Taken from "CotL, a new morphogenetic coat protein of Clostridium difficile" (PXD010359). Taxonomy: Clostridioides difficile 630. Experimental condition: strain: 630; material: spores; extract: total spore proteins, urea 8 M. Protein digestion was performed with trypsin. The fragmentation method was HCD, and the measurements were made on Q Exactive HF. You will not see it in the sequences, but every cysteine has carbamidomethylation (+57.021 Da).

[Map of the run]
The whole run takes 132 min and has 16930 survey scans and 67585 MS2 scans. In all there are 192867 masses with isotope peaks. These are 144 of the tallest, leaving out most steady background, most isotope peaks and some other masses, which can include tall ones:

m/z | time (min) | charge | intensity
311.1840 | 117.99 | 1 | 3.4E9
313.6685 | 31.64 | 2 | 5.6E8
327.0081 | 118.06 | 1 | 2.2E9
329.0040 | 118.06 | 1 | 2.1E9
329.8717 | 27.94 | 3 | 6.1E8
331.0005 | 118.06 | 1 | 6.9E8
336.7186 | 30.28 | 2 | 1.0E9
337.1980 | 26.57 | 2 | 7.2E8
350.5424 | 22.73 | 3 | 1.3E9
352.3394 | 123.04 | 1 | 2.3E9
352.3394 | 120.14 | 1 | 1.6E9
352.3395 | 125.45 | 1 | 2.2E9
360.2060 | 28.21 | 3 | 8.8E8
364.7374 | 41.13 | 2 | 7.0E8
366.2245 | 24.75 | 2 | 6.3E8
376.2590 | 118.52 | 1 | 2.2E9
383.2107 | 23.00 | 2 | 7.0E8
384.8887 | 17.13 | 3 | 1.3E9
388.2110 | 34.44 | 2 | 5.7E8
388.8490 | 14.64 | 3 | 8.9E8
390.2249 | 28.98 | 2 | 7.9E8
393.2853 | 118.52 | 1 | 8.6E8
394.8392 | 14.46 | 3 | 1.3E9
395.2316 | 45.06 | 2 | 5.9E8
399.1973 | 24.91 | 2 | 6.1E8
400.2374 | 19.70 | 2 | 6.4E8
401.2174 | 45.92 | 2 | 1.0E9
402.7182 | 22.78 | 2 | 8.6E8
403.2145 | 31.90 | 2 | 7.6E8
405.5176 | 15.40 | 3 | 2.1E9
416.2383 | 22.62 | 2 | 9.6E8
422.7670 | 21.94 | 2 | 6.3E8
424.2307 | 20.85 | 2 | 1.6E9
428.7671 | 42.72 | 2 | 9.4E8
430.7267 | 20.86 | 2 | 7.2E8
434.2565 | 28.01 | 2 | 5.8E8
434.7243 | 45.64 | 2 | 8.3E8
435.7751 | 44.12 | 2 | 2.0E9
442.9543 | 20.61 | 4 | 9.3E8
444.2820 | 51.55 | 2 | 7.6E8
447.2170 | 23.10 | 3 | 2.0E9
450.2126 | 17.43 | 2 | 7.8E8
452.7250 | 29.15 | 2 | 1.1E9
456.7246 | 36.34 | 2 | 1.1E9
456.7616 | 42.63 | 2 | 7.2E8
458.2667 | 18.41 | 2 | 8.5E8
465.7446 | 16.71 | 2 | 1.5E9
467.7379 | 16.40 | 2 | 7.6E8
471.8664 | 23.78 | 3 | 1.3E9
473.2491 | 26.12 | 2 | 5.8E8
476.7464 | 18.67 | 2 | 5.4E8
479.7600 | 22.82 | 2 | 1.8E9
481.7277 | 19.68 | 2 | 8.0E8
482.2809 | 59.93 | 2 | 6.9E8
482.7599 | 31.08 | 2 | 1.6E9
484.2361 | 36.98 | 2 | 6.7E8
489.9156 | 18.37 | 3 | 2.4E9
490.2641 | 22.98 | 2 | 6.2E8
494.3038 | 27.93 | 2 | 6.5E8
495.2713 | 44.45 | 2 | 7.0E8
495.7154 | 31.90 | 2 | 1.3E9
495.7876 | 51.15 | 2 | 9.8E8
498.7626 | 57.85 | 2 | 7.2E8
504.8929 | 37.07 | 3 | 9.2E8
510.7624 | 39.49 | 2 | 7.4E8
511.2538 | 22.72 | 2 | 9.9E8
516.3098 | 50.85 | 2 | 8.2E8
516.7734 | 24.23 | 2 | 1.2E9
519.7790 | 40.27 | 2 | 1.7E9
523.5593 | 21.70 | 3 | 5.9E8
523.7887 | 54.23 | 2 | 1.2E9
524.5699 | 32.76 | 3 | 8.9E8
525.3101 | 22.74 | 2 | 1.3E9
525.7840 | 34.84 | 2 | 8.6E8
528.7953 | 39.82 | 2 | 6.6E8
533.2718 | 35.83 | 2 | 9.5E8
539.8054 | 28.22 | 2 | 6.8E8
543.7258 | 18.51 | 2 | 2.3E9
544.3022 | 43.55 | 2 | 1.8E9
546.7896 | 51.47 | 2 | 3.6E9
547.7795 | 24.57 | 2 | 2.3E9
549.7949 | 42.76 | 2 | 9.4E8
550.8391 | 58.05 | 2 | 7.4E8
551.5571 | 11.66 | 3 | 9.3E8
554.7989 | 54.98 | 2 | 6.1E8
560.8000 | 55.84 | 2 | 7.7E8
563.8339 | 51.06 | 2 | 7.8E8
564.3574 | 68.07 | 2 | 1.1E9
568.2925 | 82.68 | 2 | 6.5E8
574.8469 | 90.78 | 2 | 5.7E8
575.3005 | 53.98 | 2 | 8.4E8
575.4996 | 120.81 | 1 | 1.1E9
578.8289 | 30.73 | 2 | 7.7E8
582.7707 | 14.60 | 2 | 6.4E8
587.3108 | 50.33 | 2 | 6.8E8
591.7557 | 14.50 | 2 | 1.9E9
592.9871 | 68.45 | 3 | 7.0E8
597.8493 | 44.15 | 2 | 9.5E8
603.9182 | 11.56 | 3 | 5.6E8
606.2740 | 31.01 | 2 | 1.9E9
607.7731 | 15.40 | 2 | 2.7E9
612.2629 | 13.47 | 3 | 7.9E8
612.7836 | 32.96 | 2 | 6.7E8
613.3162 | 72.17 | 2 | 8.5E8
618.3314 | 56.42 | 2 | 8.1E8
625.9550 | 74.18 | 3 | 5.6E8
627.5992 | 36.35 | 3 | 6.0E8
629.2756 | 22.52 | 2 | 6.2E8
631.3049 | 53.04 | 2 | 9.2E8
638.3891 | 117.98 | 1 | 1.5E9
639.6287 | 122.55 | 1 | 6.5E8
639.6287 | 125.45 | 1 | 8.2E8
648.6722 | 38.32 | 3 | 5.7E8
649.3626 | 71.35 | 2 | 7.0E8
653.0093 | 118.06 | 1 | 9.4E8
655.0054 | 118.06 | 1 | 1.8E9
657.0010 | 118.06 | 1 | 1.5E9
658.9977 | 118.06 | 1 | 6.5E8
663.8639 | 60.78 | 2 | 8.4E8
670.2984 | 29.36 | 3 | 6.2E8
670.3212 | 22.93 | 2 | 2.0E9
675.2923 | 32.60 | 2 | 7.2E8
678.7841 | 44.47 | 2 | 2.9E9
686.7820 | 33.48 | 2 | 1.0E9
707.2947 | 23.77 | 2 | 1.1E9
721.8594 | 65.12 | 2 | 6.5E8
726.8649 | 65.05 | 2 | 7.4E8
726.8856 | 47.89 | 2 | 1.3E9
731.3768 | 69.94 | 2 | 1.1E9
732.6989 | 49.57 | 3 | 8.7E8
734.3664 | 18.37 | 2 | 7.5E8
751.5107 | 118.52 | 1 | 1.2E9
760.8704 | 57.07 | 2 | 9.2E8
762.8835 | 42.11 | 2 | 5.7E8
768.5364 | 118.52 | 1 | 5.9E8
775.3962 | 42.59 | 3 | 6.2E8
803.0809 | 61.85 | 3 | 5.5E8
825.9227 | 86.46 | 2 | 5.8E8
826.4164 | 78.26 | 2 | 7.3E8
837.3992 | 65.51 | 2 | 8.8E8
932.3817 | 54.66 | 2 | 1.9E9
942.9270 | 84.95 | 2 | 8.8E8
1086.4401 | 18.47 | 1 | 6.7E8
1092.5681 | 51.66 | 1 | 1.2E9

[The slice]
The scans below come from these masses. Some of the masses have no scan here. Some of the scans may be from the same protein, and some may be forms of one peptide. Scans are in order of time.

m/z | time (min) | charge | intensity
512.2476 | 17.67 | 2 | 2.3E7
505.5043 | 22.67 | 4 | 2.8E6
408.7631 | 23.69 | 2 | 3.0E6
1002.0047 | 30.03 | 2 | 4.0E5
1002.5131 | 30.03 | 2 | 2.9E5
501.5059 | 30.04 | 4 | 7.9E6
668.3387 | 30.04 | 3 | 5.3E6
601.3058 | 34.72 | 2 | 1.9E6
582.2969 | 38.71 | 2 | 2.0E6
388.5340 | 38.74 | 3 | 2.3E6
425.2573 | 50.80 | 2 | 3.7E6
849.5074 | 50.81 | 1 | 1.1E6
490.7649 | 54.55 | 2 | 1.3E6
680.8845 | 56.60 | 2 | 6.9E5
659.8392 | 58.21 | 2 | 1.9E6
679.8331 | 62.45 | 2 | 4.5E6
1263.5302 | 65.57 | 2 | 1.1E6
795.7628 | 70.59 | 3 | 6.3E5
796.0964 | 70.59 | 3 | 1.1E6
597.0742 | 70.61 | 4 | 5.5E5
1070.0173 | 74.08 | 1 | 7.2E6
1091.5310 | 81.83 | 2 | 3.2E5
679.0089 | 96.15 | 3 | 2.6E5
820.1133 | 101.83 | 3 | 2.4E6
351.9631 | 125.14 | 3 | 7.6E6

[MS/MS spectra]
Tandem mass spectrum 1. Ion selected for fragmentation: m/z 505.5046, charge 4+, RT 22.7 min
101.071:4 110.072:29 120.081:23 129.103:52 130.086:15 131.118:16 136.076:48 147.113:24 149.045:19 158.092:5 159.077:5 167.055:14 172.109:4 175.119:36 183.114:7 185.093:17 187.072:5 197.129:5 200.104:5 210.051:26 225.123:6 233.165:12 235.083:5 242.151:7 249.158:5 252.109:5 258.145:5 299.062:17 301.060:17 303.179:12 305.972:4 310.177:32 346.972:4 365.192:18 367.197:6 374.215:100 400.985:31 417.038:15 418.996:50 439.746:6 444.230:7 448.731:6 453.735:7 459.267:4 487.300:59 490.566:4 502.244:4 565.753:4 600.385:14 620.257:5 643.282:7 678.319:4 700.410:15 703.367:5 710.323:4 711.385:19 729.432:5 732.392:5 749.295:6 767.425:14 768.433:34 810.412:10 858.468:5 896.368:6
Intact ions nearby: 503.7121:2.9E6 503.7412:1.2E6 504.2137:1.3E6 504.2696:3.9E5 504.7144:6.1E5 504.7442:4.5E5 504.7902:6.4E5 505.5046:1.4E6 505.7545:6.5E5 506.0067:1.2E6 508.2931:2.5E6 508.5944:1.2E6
Best hit: LNHYKDM(ox)DKEEIIAQR [99%]
Protein: Acetyl-coenzyme A carboxylase carboxyl transferase subunit alpha (accA, Q187P7)
Identified fragments:
101.071	imm(Q)
110.072	imm(H)
136.076	imm(Y)
158.092	y1-NH3
175.119	y1
303.179	y2
365.192	b3
374.215	y3
487.300	y4
600.385	y5
710.323	b11++
729.432	y6
858.468	y7

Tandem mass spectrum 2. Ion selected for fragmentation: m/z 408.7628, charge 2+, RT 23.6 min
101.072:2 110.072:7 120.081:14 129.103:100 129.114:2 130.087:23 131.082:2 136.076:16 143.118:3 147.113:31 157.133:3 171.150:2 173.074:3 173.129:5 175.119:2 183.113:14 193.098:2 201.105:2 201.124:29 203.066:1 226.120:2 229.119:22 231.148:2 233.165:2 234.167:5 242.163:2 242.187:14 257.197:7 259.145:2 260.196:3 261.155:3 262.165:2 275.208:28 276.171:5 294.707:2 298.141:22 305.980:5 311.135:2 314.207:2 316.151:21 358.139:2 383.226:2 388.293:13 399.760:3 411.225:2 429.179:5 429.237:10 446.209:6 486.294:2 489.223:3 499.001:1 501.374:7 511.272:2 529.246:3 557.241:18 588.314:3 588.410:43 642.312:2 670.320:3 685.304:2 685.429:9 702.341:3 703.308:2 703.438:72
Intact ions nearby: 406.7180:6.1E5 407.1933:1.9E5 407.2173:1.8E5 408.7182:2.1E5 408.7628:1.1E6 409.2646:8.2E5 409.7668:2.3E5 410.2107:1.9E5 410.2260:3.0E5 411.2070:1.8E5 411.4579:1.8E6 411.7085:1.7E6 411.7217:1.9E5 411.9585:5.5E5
Best hit: IDSLIKK [90%]
Protein: Stage 0 sporulation protein A homolog (vncR, Q187I9)
Identified fragments:
129.103	y1-H2O
130.087	y1-NH3
147.113	y1
201.124	a2
203.066	internal DS
229.119	b2
242.187	internal IK
257.197	y2-H2O
275.208	y2
294.707	y5++
298.141	b3-H2O
314.207	internal SLI
316.151	b3
388.293	y3
399.760	precursor-H2O++
411.225	b4-H2O
429.237	b4
501.374	y4
588.410	y5
685.429	y6-H2O
703.438	y6

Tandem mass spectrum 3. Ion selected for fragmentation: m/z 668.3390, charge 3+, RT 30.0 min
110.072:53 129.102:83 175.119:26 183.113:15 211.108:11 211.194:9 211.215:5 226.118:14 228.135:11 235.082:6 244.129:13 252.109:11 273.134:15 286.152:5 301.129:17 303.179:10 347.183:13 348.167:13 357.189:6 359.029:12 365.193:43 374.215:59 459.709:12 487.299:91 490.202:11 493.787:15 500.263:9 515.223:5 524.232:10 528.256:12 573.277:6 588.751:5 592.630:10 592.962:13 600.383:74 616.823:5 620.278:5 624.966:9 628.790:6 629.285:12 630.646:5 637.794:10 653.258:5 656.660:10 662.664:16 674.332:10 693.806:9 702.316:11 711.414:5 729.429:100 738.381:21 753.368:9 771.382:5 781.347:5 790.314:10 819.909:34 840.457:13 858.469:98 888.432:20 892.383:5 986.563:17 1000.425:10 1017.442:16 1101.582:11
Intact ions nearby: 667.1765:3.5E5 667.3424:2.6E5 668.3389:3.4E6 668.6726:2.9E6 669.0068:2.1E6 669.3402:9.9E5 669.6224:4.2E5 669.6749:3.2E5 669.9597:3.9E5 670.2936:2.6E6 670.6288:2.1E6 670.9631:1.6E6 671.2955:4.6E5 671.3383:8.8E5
Against scan 1, the neutral mass is about 15.99 Da lighter. Shared peaks include scan 1's b3, y1, y2, y3, y4, y5, y6 and y7. Moved by the same mass, divided by the ion's charge: scan 1's b11++ to 702.316.
Best hit: LNHYKDMDKEEIIAQR [99%]
Protein: Acetyl-coenzyme A carboxylase carboxyl transferase subunit alpha (accA, Q187P7)
Identified fragments:
110.072	imm(H)
175.119	y1
211.108	b2-NH3
228.135	b2
244.129	internal KD
252.109	internal NH
273.134	internal HY-CO
286.152	y2-NH3
301.129	internal HY
303.179	y2
347.183	b3-H2O
348.167	b3-NH3
357.189	y3-NH3
365.193	b3
374.215	y3
487.299	y4
493.787	y8++
500.263	a4
528.256	b4
573.277	b9++
592.630	y14+++
592.962	y14+++ isotope
600.383	y5
616.823	y10++
628.790	b10-H2O++
629.285	b10-NH3++
630.646	y15+++
637.794	b10++
662.664	precursor-NH3+++
674.332	y11++
693.806	b11-NH3++
702.316	b11++
711.414	y6-H2O
729.429	y6
738.381	y12++
753.368	b6-H2O
771.382	b6
819.909	y13++
840.457	y7-H2O
858.469	y7
888.432	y14++
986.563	y8
1000.425	b8-NH3
1017.442	b8
1101.582	y9

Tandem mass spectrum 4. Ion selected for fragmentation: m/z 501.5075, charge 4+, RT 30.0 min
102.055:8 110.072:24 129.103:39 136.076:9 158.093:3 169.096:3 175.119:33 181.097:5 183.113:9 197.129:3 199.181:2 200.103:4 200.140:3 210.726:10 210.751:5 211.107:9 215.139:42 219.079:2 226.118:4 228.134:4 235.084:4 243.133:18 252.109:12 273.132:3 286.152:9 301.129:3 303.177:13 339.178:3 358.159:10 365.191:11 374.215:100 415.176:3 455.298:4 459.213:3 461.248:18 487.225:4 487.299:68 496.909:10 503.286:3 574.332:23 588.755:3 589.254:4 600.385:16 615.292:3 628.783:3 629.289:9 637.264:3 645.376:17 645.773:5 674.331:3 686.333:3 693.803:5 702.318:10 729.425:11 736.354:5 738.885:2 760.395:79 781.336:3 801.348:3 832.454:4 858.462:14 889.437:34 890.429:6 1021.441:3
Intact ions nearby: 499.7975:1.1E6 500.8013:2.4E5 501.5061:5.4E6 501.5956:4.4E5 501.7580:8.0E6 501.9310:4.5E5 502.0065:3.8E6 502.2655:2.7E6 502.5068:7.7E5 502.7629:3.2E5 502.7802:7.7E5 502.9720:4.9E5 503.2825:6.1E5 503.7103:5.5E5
The same neutral mass as scan 3, at another charge and at about the same time. Recurring here: that scan's y1, y2, y3, y4, y5, y6, y7 and y11++.
Best hit: LNHYKDMDKEEIIAQR [99%]
Protein: Acetyl-coenzyme A carboxylase carboxyl transferase subunit alpha (accA, Q187P7)
Identified fragments:
102.055	imm(E)
110.072	imm(H)
136.076	imm(Y)
158.093	y1-NH3
175.119	y1
200.103	internal AQ
200.140	a2
211.107	b2-NH3
228.134	b2
252.109	internal NH
273.132	internal HY-CO
286.152	y2-NH3
301.129	internal HY
303.177	y2
365.191	b3
374.215	y3
487.299	y4
600.385	y5
674.331	y11++
693.803	b11-NH3++
702.318	b11++
729.425	y6
858.462	y7
Another precursor seems to contribute: IEDALNATR [z=2] - b2 243.133, b3 358.159, y4 461.248, y5 574.332, y7 760.395, y8 889.437

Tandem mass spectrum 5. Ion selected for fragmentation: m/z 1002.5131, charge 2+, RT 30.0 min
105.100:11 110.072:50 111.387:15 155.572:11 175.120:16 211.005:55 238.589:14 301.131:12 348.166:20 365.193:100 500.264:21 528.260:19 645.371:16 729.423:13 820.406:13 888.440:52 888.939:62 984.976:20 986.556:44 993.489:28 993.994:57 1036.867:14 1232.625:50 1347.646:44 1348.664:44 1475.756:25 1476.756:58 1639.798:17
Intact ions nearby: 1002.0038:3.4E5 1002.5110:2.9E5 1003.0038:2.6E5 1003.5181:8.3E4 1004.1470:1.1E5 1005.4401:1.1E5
Best hit: LNHYKDMDKEEIIAQR with an M+1 precursor [90%]
Protein: Acetyl-coenzyme A carboxylase carboxyl transferase subunit alpha (accA, Q187P7)
Identified fragments:
110.072	imm(H)
175.120	y1
301.131	internal HY
348.166	b3-NH3
365.193	b3
500.264	a4
528.260	b4
729.423	y6
888.440	y14++
888.939	y14++ isotope
986.556	y8
993.489	precursor-NH3++
993.994	precursor-NH3++ isotope
1232.625	y10
1347.646	y11
1475.756	y12
1476.756	y12 isotope

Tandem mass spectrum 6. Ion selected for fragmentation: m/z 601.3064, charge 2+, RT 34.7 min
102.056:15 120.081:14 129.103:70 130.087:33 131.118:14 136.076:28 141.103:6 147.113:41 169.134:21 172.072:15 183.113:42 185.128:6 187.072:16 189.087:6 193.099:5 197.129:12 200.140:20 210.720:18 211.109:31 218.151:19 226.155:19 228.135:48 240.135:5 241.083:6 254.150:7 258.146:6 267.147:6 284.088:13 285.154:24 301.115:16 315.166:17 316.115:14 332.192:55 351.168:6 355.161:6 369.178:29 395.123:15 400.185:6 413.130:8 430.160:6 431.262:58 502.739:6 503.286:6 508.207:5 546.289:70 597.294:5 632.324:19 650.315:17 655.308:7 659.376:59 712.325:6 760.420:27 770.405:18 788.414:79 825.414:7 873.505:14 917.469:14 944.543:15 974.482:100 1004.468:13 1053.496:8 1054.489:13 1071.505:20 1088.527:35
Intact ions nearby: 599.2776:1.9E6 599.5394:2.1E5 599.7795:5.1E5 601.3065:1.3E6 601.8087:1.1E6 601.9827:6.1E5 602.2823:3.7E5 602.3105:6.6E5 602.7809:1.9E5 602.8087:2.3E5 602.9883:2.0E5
Best hit: INGEEIDVNAK [99%]
Protein: Stage 0 sporulation protein A homolog (vncR, Q187I9)
Identified fragments:
102.056	imm(E)
129.103	y1-H2O
130.087	y1-NH3
147.113	y1
172.072	internal NG
187.072	internal GE
200.140	a2
211.109	b2-NH3
218.151	y2
228.135	b2
267.147	b3-H2O
285.154	b3
301.115	internal NGE
315.166	y3-NH3
316.115	internal GEE
332.192	y3
400.185	internal DVNA
430.160	internal NGEE
431.262	y4
546.289	y5
659.376	y6
770.405	y7-H2O
788.414	y7
917.469	y8
974.482	y9
1071.505	y10-NH3
1088.527	y10

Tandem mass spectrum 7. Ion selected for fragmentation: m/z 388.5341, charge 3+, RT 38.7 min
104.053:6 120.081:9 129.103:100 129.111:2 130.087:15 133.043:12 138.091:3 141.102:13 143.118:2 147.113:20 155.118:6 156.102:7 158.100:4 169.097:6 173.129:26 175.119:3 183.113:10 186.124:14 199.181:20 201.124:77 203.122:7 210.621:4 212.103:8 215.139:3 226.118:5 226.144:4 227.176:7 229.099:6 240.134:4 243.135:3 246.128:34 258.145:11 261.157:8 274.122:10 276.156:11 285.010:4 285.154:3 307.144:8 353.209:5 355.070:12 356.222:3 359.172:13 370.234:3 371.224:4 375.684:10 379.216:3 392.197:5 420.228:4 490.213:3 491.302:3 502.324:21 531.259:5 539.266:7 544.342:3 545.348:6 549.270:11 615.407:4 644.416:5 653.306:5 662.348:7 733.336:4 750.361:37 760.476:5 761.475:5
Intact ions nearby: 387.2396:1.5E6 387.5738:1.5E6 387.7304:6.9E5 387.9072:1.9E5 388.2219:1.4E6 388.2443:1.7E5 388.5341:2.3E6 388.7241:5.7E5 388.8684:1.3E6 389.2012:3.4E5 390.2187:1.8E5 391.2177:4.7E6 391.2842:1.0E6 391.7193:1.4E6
Best hit: DLGKPNFMNK [99%]
Protein: NADPH-dependent FMN reductase (CD630_18070, Q187B8)
Identified fragments:
104.053	imm(M)
120.081	imm(F)
129.103	y1-H2O
130.087	y1-NH3
147.113	y1
201.124	a2
258.145	a3
261.157	y2
359.172	internal PNF
375.684	y6++
392.197	y3
490.213	internal PNFM
539.266	y4
653.306	y5
733.336	y6-NH3
750.361	y6

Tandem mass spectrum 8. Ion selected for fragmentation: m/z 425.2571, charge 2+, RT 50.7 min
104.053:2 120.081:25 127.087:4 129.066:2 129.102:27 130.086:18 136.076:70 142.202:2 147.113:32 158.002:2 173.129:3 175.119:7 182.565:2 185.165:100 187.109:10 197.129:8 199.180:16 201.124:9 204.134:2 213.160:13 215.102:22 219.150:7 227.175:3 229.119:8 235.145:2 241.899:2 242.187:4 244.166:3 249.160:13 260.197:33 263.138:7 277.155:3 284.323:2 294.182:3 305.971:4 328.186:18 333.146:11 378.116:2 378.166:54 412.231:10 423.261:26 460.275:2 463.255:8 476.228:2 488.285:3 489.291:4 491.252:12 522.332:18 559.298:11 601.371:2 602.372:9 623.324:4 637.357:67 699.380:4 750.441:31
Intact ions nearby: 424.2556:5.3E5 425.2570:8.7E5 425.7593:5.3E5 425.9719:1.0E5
Best hit: VIDVYIK [99%]
Protein: Stage 0 sporulation protein A homolog (vncR, Q187I9)
Identified fragments:
129.102	y1-H2O
130.086	y1-NH3
136.076	imm(Y)
147.113	y1
185.165	a2
187.109	internal DV-CO
201.124	internal ID-CO
213.160	b2
215.102	internal DV
229.119	internal ID
235.145	internal VY-CO
242.187	y2-H2O
249.160	internal YI-CO
260.197	y2
263.138	internal VY
277.155	internal YI
328.186	b3
378.166	internal DVY
423.261	y3
491.252	internal IDVY
522.332	y4
637.357	y5
750.441	y6

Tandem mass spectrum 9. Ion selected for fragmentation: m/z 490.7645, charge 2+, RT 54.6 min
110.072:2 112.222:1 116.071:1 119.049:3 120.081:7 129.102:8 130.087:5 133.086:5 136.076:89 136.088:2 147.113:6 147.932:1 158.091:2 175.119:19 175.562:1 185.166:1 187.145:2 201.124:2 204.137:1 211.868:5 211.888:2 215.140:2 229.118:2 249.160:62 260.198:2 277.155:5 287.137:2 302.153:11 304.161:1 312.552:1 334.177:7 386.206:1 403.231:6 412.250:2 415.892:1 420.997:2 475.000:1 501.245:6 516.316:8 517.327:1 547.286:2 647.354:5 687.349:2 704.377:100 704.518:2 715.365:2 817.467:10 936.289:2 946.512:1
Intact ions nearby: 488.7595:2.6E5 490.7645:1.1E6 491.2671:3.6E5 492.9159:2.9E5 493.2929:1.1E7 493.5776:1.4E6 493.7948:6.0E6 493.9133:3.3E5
Best hit: YIGMLVER [99%]
Protein: NADPH-dependent FMN reductase (CD630_18070, Q187B8)
Identified fragments:
136.076	imm(Y)
158.091	y1-NH3
175.119	y1
201.124	internal VE-CO
229.118	internal VE
249.160	a2
277.155	b2
287.137	y2-NH3
302.153	internal IGM
304.161	y2
334.177	b3
386.206	y3-NH3
403.231	y3
516.316	y4
647.354	y5
687.349	y6-NH3
704.377	y6
817.467	y7

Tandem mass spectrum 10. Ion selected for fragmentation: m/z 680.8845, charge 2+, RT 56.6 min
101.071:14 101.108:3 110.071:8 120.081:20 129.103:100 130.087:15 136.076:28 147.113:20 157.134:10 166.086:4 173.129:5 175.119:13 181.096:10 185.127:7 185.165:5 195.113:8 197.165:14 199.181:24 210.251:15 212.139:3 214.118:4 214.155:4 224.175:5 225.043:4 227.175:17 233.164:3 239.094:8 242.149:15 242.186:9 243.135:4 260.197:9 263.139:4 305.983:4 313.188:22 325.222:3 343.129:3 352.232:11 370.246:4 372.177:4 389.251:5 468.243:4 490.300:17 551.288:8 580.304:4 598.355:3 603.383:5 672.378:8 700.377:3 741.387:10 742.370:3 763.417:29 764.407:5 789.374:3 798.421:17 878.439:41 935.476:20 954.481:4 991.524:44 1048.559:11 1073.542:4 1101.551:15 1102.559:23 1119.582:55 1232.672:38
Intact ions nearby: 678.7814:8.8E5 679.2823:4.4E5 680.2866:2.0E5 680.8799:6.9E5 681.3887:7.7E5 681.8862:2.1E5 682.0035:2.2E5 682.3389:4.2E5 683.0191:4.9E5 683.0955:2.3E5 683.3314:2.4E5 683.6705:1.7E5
Best hit: KLQLDCITTIR [99%]
Protein: Stage 0 sporulation protein A homolog (vncR, Q187I9)
Identified fragments:
101.071	imm(Q)
101.108	a1
175.119	y1
224.175	b2-H2O
242.186	b2
352.232	b3-H2O
370.246	b3
389.251	y3
490.300	y4
551.288	y9-H2O++
598.355	b5
603.383	y5
672.378	precursor-NH3++
763.417	y6
878.439	y7
991.524	y8
1102.559	y9-NH3
1119.582	y9
1232.672	y10

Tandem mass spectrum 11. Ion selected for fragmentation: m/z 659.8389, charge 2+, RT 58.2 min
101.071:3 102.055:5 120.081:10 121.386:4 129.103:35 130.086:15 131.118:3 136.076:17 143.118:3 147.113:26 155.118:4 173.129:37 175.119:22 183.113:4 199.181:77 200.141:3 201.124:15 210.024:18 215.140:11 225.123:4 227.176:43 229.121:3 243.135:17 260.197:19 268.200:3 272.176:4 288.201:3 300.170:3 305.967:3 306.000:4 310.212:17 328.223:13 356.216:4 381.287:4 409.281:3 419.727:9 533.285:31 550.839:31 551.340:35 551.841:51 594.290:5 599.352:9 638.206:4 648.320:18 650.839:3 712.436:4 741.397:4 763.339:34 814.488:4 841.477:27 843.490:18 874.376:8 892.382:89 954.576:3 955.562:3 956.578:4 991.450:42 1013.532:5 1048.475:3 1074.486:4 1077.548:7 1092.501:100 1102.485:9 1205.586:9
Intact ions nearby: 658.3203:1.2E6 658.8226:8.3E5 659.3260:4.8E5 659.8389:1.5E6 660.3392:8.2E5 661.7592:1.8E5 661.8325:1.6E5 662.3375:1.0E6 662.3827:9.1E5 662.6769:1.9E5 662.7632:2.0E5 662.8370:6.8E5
Best hit: ILTVEDDNMIR [99%]
Protein: Stage 0 sporulation protein A homolog (vncR, Q187I9)
Identified fragments:
102.055	imm(E)
173.129	internal TV-CO
175.119	y1
183.113	internal TV-H2O
199.181	a2
201.124	internal TV
215.140	internal LT
227.176	b2
229.121	internal VE
288.201	y2
310.212	b3-H2O
328.223	b3
409.281	b4-H2O
533.285	y4
594.290	y10-H2O++
648.320	y5
650.839	precursor-H2O++
763.339	y6
874.376	y7-H2O
892.382	y7
991.450	y8
1074.486	y9-H2O
1092.501	y9
1205.586	y10

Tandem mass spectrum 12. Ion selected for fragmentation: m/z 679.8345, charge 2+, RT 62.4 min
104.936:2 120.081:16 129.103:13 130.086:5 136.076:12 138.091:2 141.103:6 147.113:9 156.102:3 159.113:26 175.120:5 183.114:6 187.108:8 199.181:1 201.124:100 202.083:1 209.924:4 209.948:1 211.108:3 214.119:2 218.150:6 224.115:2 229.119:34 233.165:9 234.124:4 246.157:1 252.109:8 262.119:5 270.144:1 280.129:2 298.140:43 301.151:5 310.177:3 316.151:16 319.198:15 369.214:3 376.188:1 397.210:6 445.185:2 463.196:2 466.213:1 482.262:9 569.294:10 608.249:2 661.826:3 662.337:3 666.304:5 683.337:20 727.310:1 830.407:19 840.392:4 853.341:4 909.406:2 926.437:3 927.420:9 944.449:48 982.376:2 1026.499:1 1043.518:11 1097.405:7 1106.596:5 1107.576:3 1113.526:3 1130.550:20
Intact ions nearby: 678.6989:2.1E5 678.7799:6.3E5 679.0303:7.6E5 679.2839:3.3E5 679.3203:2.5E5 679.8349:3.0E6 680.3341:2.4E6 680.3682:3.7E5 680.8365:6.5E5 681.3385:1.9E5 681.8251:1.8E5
Best hit: DLSVNFNSYTAK [99%]
Protein: Stage 0 sporulation protein A homolog (vncR, Q187I9)
Identified fragments:
120.081	imm(F)
129.103	y1-H2O
130.086	y1-NH3
136.076	imm(Y)
147.113	y1
159.113	internal SV-CO
187.108	internal SV
201.124	a2
202.083	internal NS
211.108	b2-H2O
214.119	internal VN
218.150	y2
229.119	b2
234.124	internal NF-CO
262.119	internal NF
298.140	b3-H2O
301.151	internal SVN
316.151	b3
319.198	y3
397.210	b4-H2O
463.196	internal NFNS
482.262	y4
569.294	y5
666.304	y6-NH3
683.337	y6
830.407	y7
926.437	y8-H2O
927.420	y8-NH3
944.449	y8
1026.499	y9-NH3
1043.518	y9
1113.526	y10-NH3
1130.550	y10

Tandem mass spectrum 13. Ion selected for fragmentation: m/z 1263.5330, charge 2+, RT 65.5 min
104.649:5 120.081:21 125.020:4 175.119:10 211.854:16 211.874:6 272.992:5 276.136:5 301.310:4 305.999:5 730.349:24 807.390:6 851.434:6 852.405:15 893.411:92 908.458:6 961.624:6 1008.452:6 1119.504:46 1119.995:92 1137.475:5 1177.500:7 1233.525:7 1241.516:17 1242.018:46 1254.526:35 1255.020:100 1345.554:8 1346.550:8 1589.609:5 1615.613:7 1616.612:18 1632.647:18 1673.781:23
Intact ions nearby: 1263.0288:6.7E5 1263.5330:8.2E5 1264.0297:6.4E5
Best hit: no reliable match

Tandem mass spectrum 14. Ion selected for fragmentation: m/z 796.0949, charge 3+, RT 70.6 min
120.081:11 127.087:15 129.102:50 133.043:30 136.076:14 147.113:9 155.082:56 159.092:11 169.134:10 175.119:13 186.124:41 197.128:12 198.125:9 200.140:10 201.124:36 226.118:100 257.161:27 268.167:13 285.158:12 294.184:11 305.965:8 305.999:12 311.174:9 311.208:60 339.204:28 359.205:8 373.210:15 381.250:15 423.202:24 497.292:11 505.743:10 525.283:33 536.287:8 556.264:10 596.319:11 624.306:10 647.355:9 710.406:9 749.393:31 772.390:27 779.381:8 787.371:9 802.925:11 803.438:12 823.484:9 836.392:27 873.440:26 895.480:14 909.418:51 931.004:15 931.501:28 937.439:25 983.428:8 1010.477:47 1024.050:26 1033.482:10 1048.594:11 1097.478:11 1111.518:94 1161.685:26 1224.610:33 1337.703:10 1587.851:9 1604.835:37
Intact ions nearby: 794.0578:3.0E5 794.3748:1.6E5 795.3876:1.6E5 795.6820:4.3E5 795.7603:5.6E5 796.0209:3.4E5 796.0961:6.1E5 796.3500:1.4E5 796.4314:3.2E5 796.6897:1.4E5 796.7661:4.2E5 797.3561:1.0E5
Best hit: GPALWAGKPVALITTCGYRPEK with an M+1 precursor [99%]
Protein: NADPH-dependent FMN reductase (CD630_18070, Q187B8)
Identified fragments:
127.087	a2
129.102	y1-H2O
133.043	imm(C(cam))
136.076	imm(Y)
147.113	y1
155.082	b2
159.092	imm(W)
169.134	internal PV-CO
186.124	internal GK
197.128	internal PV
198.125	a3
226.118	b3
257.161	internal AGK
268.167	internal PVA
311.208	a4
339.204	b4
373.210	y3
381.250	internal PVAL
505.743	y8++
525.283	b5
556.264	y9++
596.319	b6
749.393	y6
802.925	y14++
895.480	y16++
909.418	y7
931.004	y17++
931.501	y17++ isotope
1010.477	y8
1024.050	y18++
1048.594	b11
1111.518	y9
1161.685	b12
1224.610	y10
1337.703	y11
1587.851	y14-NH3
1604.835	y14

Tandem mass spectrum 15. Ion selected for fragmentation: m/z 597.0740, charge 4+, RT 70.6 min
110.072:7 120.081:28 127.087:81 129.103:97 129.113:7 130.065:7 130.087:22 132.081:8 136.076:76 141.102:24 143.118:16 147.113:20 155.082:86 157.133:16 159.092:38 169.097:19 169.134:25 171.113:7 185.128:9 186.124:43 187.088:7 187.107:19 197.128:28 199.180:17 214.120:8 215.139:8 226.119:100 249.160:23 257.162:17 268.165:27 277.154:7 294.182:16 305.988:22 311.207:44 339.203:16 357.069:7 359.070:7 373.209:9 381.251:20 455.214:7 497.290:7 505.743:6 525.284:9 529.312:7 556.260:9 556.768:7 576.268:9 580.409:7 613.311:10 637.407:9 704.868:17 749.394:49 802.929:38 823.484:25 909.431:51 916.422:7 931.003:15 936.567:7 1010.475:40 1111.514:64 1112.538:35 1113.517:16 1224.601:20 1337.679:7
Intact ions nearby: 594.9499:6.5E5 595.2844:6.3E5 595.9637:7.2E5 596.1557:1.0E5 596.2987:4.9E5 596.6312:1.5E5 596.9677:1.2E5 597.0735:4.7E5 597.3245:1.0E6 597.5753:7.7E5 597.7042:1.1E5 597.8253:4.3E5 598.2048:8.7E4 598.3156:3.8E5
Best hit: GPALWAGKPVALITTCGYRPEK [99%]
Protein: NADPH-dependent FMN reductase (CD630_18070, Q187B8)
Identified fragments:
127.087	a2
129.103	y1-H2O
129.113	imm(R)
130.087	y1-NH3
136.076	imm(Y)
141.102	internal PA-CO
143.118	internal VA-CO
147.113	y1
155.082	b2
157.133	internal AL-CO
159.092	imm(W)
169.097	internal PA
169.134	internal PV-CO
171.113	internal VA
185.128	internal AL
186.124	internal GK
187.107	y3++
197.128	internal PV
215.139	internal IT
226.119	b3
257.162	internal AGK
268.165	internal PVA
311.207	a4
339.203	b4
373.209	y3
381.251	internal PVAL
455.214	y7++
497.290	a5
505.743	y8++
525.284	b5
529.312	y4
556.260	y9++
704.868	y12++
749.394	y6
802.929	y14++
909.431	y7
931.003	y17++
1010.475	y8
1111.514	y9
1224.601	y10
1337.679	y11

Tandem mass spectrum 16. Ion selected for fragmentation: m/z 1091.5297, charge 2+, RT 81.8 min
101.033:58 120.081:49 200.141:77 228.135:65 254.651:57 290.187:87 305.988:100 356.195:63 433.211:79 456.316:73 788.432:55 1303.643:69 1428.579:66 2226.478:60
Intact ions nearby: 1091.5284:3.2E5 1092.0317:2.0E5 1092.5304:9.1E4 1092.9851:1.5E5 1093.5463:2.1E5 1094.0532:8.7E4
Best hit: NIQSYCIGSEEIMSNPLVK [90%]
Protein: Cell wall binding protein cwp11 (cwp11, Q183N0)
Identified fragments:
200.141	a2
228.135	b2
356.195	b3
456.316	y4
788.432	y7
1303.643	y12

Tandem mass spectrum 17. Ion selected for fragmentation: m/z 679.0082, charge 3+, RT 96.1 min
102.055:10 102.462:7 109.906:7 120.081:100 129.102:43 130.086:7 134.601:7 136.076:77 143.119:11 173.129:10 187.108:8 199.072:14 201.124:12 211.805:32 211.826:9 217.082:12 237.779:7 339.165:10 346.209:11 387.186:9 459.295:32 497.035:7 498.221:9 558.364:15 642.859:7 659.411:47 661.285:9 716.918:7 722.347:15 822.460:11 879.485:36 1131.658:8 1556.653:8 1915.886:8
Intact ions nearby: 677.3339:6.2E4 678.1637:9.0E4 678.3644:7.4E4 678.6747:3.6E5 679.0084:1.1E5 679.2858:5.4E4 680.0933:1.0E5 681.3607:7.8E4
Best hit: EGISEYLSEFGYTVIQAK with an M+1 precursor [90%]
Protein: Stage 0 sporulation protein A homolog (vncR, Q187I9)
Identified fragments:
102.055	a1
120.081	imm(F)
129.102	y1-H2O
130.086	y1-NH3
136.076	imm(Y)
199.072	internal SE-H2O
201.124	y2-NH3
217.082	internal SE
346.209	y3
387.186	b4
459.295	y4
498.221	b5-H2O
558.364	y5
659.411	y6
661.285	b6-H2O
822.460	y7
879.485	y8

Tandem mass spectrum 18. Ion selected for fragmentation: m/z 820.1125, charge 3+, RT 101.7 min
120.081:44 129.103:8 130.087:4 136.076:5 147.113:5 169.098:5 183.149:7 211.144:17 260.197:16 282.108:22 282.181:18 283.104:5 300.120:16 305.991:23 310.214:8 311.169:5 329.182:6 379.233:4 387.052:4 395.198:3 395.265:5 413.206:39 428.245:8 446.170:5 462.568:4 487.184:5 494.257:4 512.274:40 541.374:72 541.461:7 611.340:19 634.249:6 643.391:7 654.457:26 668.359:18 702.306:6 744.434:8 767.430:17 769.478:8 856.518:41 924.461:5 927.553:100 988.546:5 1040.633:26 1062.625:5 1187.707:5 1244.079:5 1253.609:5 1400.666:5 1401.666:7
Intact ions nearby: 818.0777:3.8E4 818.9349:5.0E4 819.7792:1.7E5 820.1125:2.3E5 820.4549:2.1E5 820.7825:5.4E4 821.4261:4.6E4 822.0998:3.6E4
Best hit: unassigned

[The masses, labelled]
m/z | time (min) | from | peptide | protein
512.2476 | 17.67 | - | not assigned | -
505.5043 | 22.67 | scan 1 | LNHYKDM(ox)DKEEIIAQR | accA
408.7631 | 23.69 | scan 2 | IDSLIKK | vncR
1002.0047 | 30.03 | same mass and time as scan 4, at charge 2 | LNHYKDMDKEEIIAQR | accA
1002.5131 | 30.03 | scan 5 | LNHYKDMDKEEIIAQR with an M+1 precursor | accA
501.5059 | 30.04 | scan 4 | LNHYKDMDKEEIIAQR | accA
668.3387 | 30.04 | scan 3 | LNHYKDMDKEEIIAQR | accA
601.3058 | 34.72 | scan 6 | INGEEIDVNAK | vncR
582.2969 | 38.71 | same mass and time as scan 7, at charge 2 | DLGKPNFMNK | NADPH-dependent FMN reductase (Q187B8)
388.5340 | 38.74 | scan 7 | DLGKPNFMNK | NADPH-dependent FMN reductase (Q187B8)
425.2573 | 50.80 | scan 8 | VIDVYIK | vncR
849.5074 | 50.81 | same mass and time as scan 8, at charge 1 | VIDVYIK | vncR
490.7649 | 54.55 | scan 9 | YIGMLVER | NADPH-dependent FMN reductase (Q187B8)
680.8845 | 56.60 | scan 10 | KLQLDCITTIR | vncR
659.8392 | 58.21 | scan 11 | ILTVEDDNMIR | vncR
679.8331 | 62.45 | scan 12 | DLSVNFNSYTAK | vncR
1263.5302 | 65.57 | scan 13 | not assigned | -
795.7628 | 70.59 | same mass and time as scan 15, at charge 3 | GPALWAGKPVALITTCGYRPEK | NADPH-dependent FMN reductase (Q187B8)
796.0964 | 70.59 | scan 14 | GPALWAGKPVALITTCGYRPEK with an M+1 precursor | NADPH-dependent FMN reductase (Q187B8)
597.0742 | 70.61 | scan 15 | GPALWAGKPVALITTCGYRPEK | NADPH-dependent FMN reductase (Q187B8)
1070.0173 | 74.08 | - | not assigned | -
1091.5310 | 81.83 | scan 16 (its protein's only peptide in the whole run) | NIQSYCIGSEEIMSNPLVK | cwp11 (rests on one peptide)
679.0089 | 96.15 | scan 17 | EGISEYLSEFGYTVIQAK with an M+1 precursor | vncR
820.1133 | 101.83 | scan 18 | not assigned | -
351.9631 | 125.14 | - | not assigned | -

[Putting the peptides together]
- Scans 2, 6, 8, 10, 11, 12 and 17: 7 peptides of Stage 0 sporulation protein A homolog (vncR, Q187I9). These scans cover residues 3-31, 110-116, 128-150, 187-193 and 198-208 of its 217 residues.
- Scans 7, 9, 14 and 15: 3 peptides of NADPH-dependent FMN reductase (CD630_18070, Q187B8). These scans cover residues 116-137 and 157-174 of its 200 residues.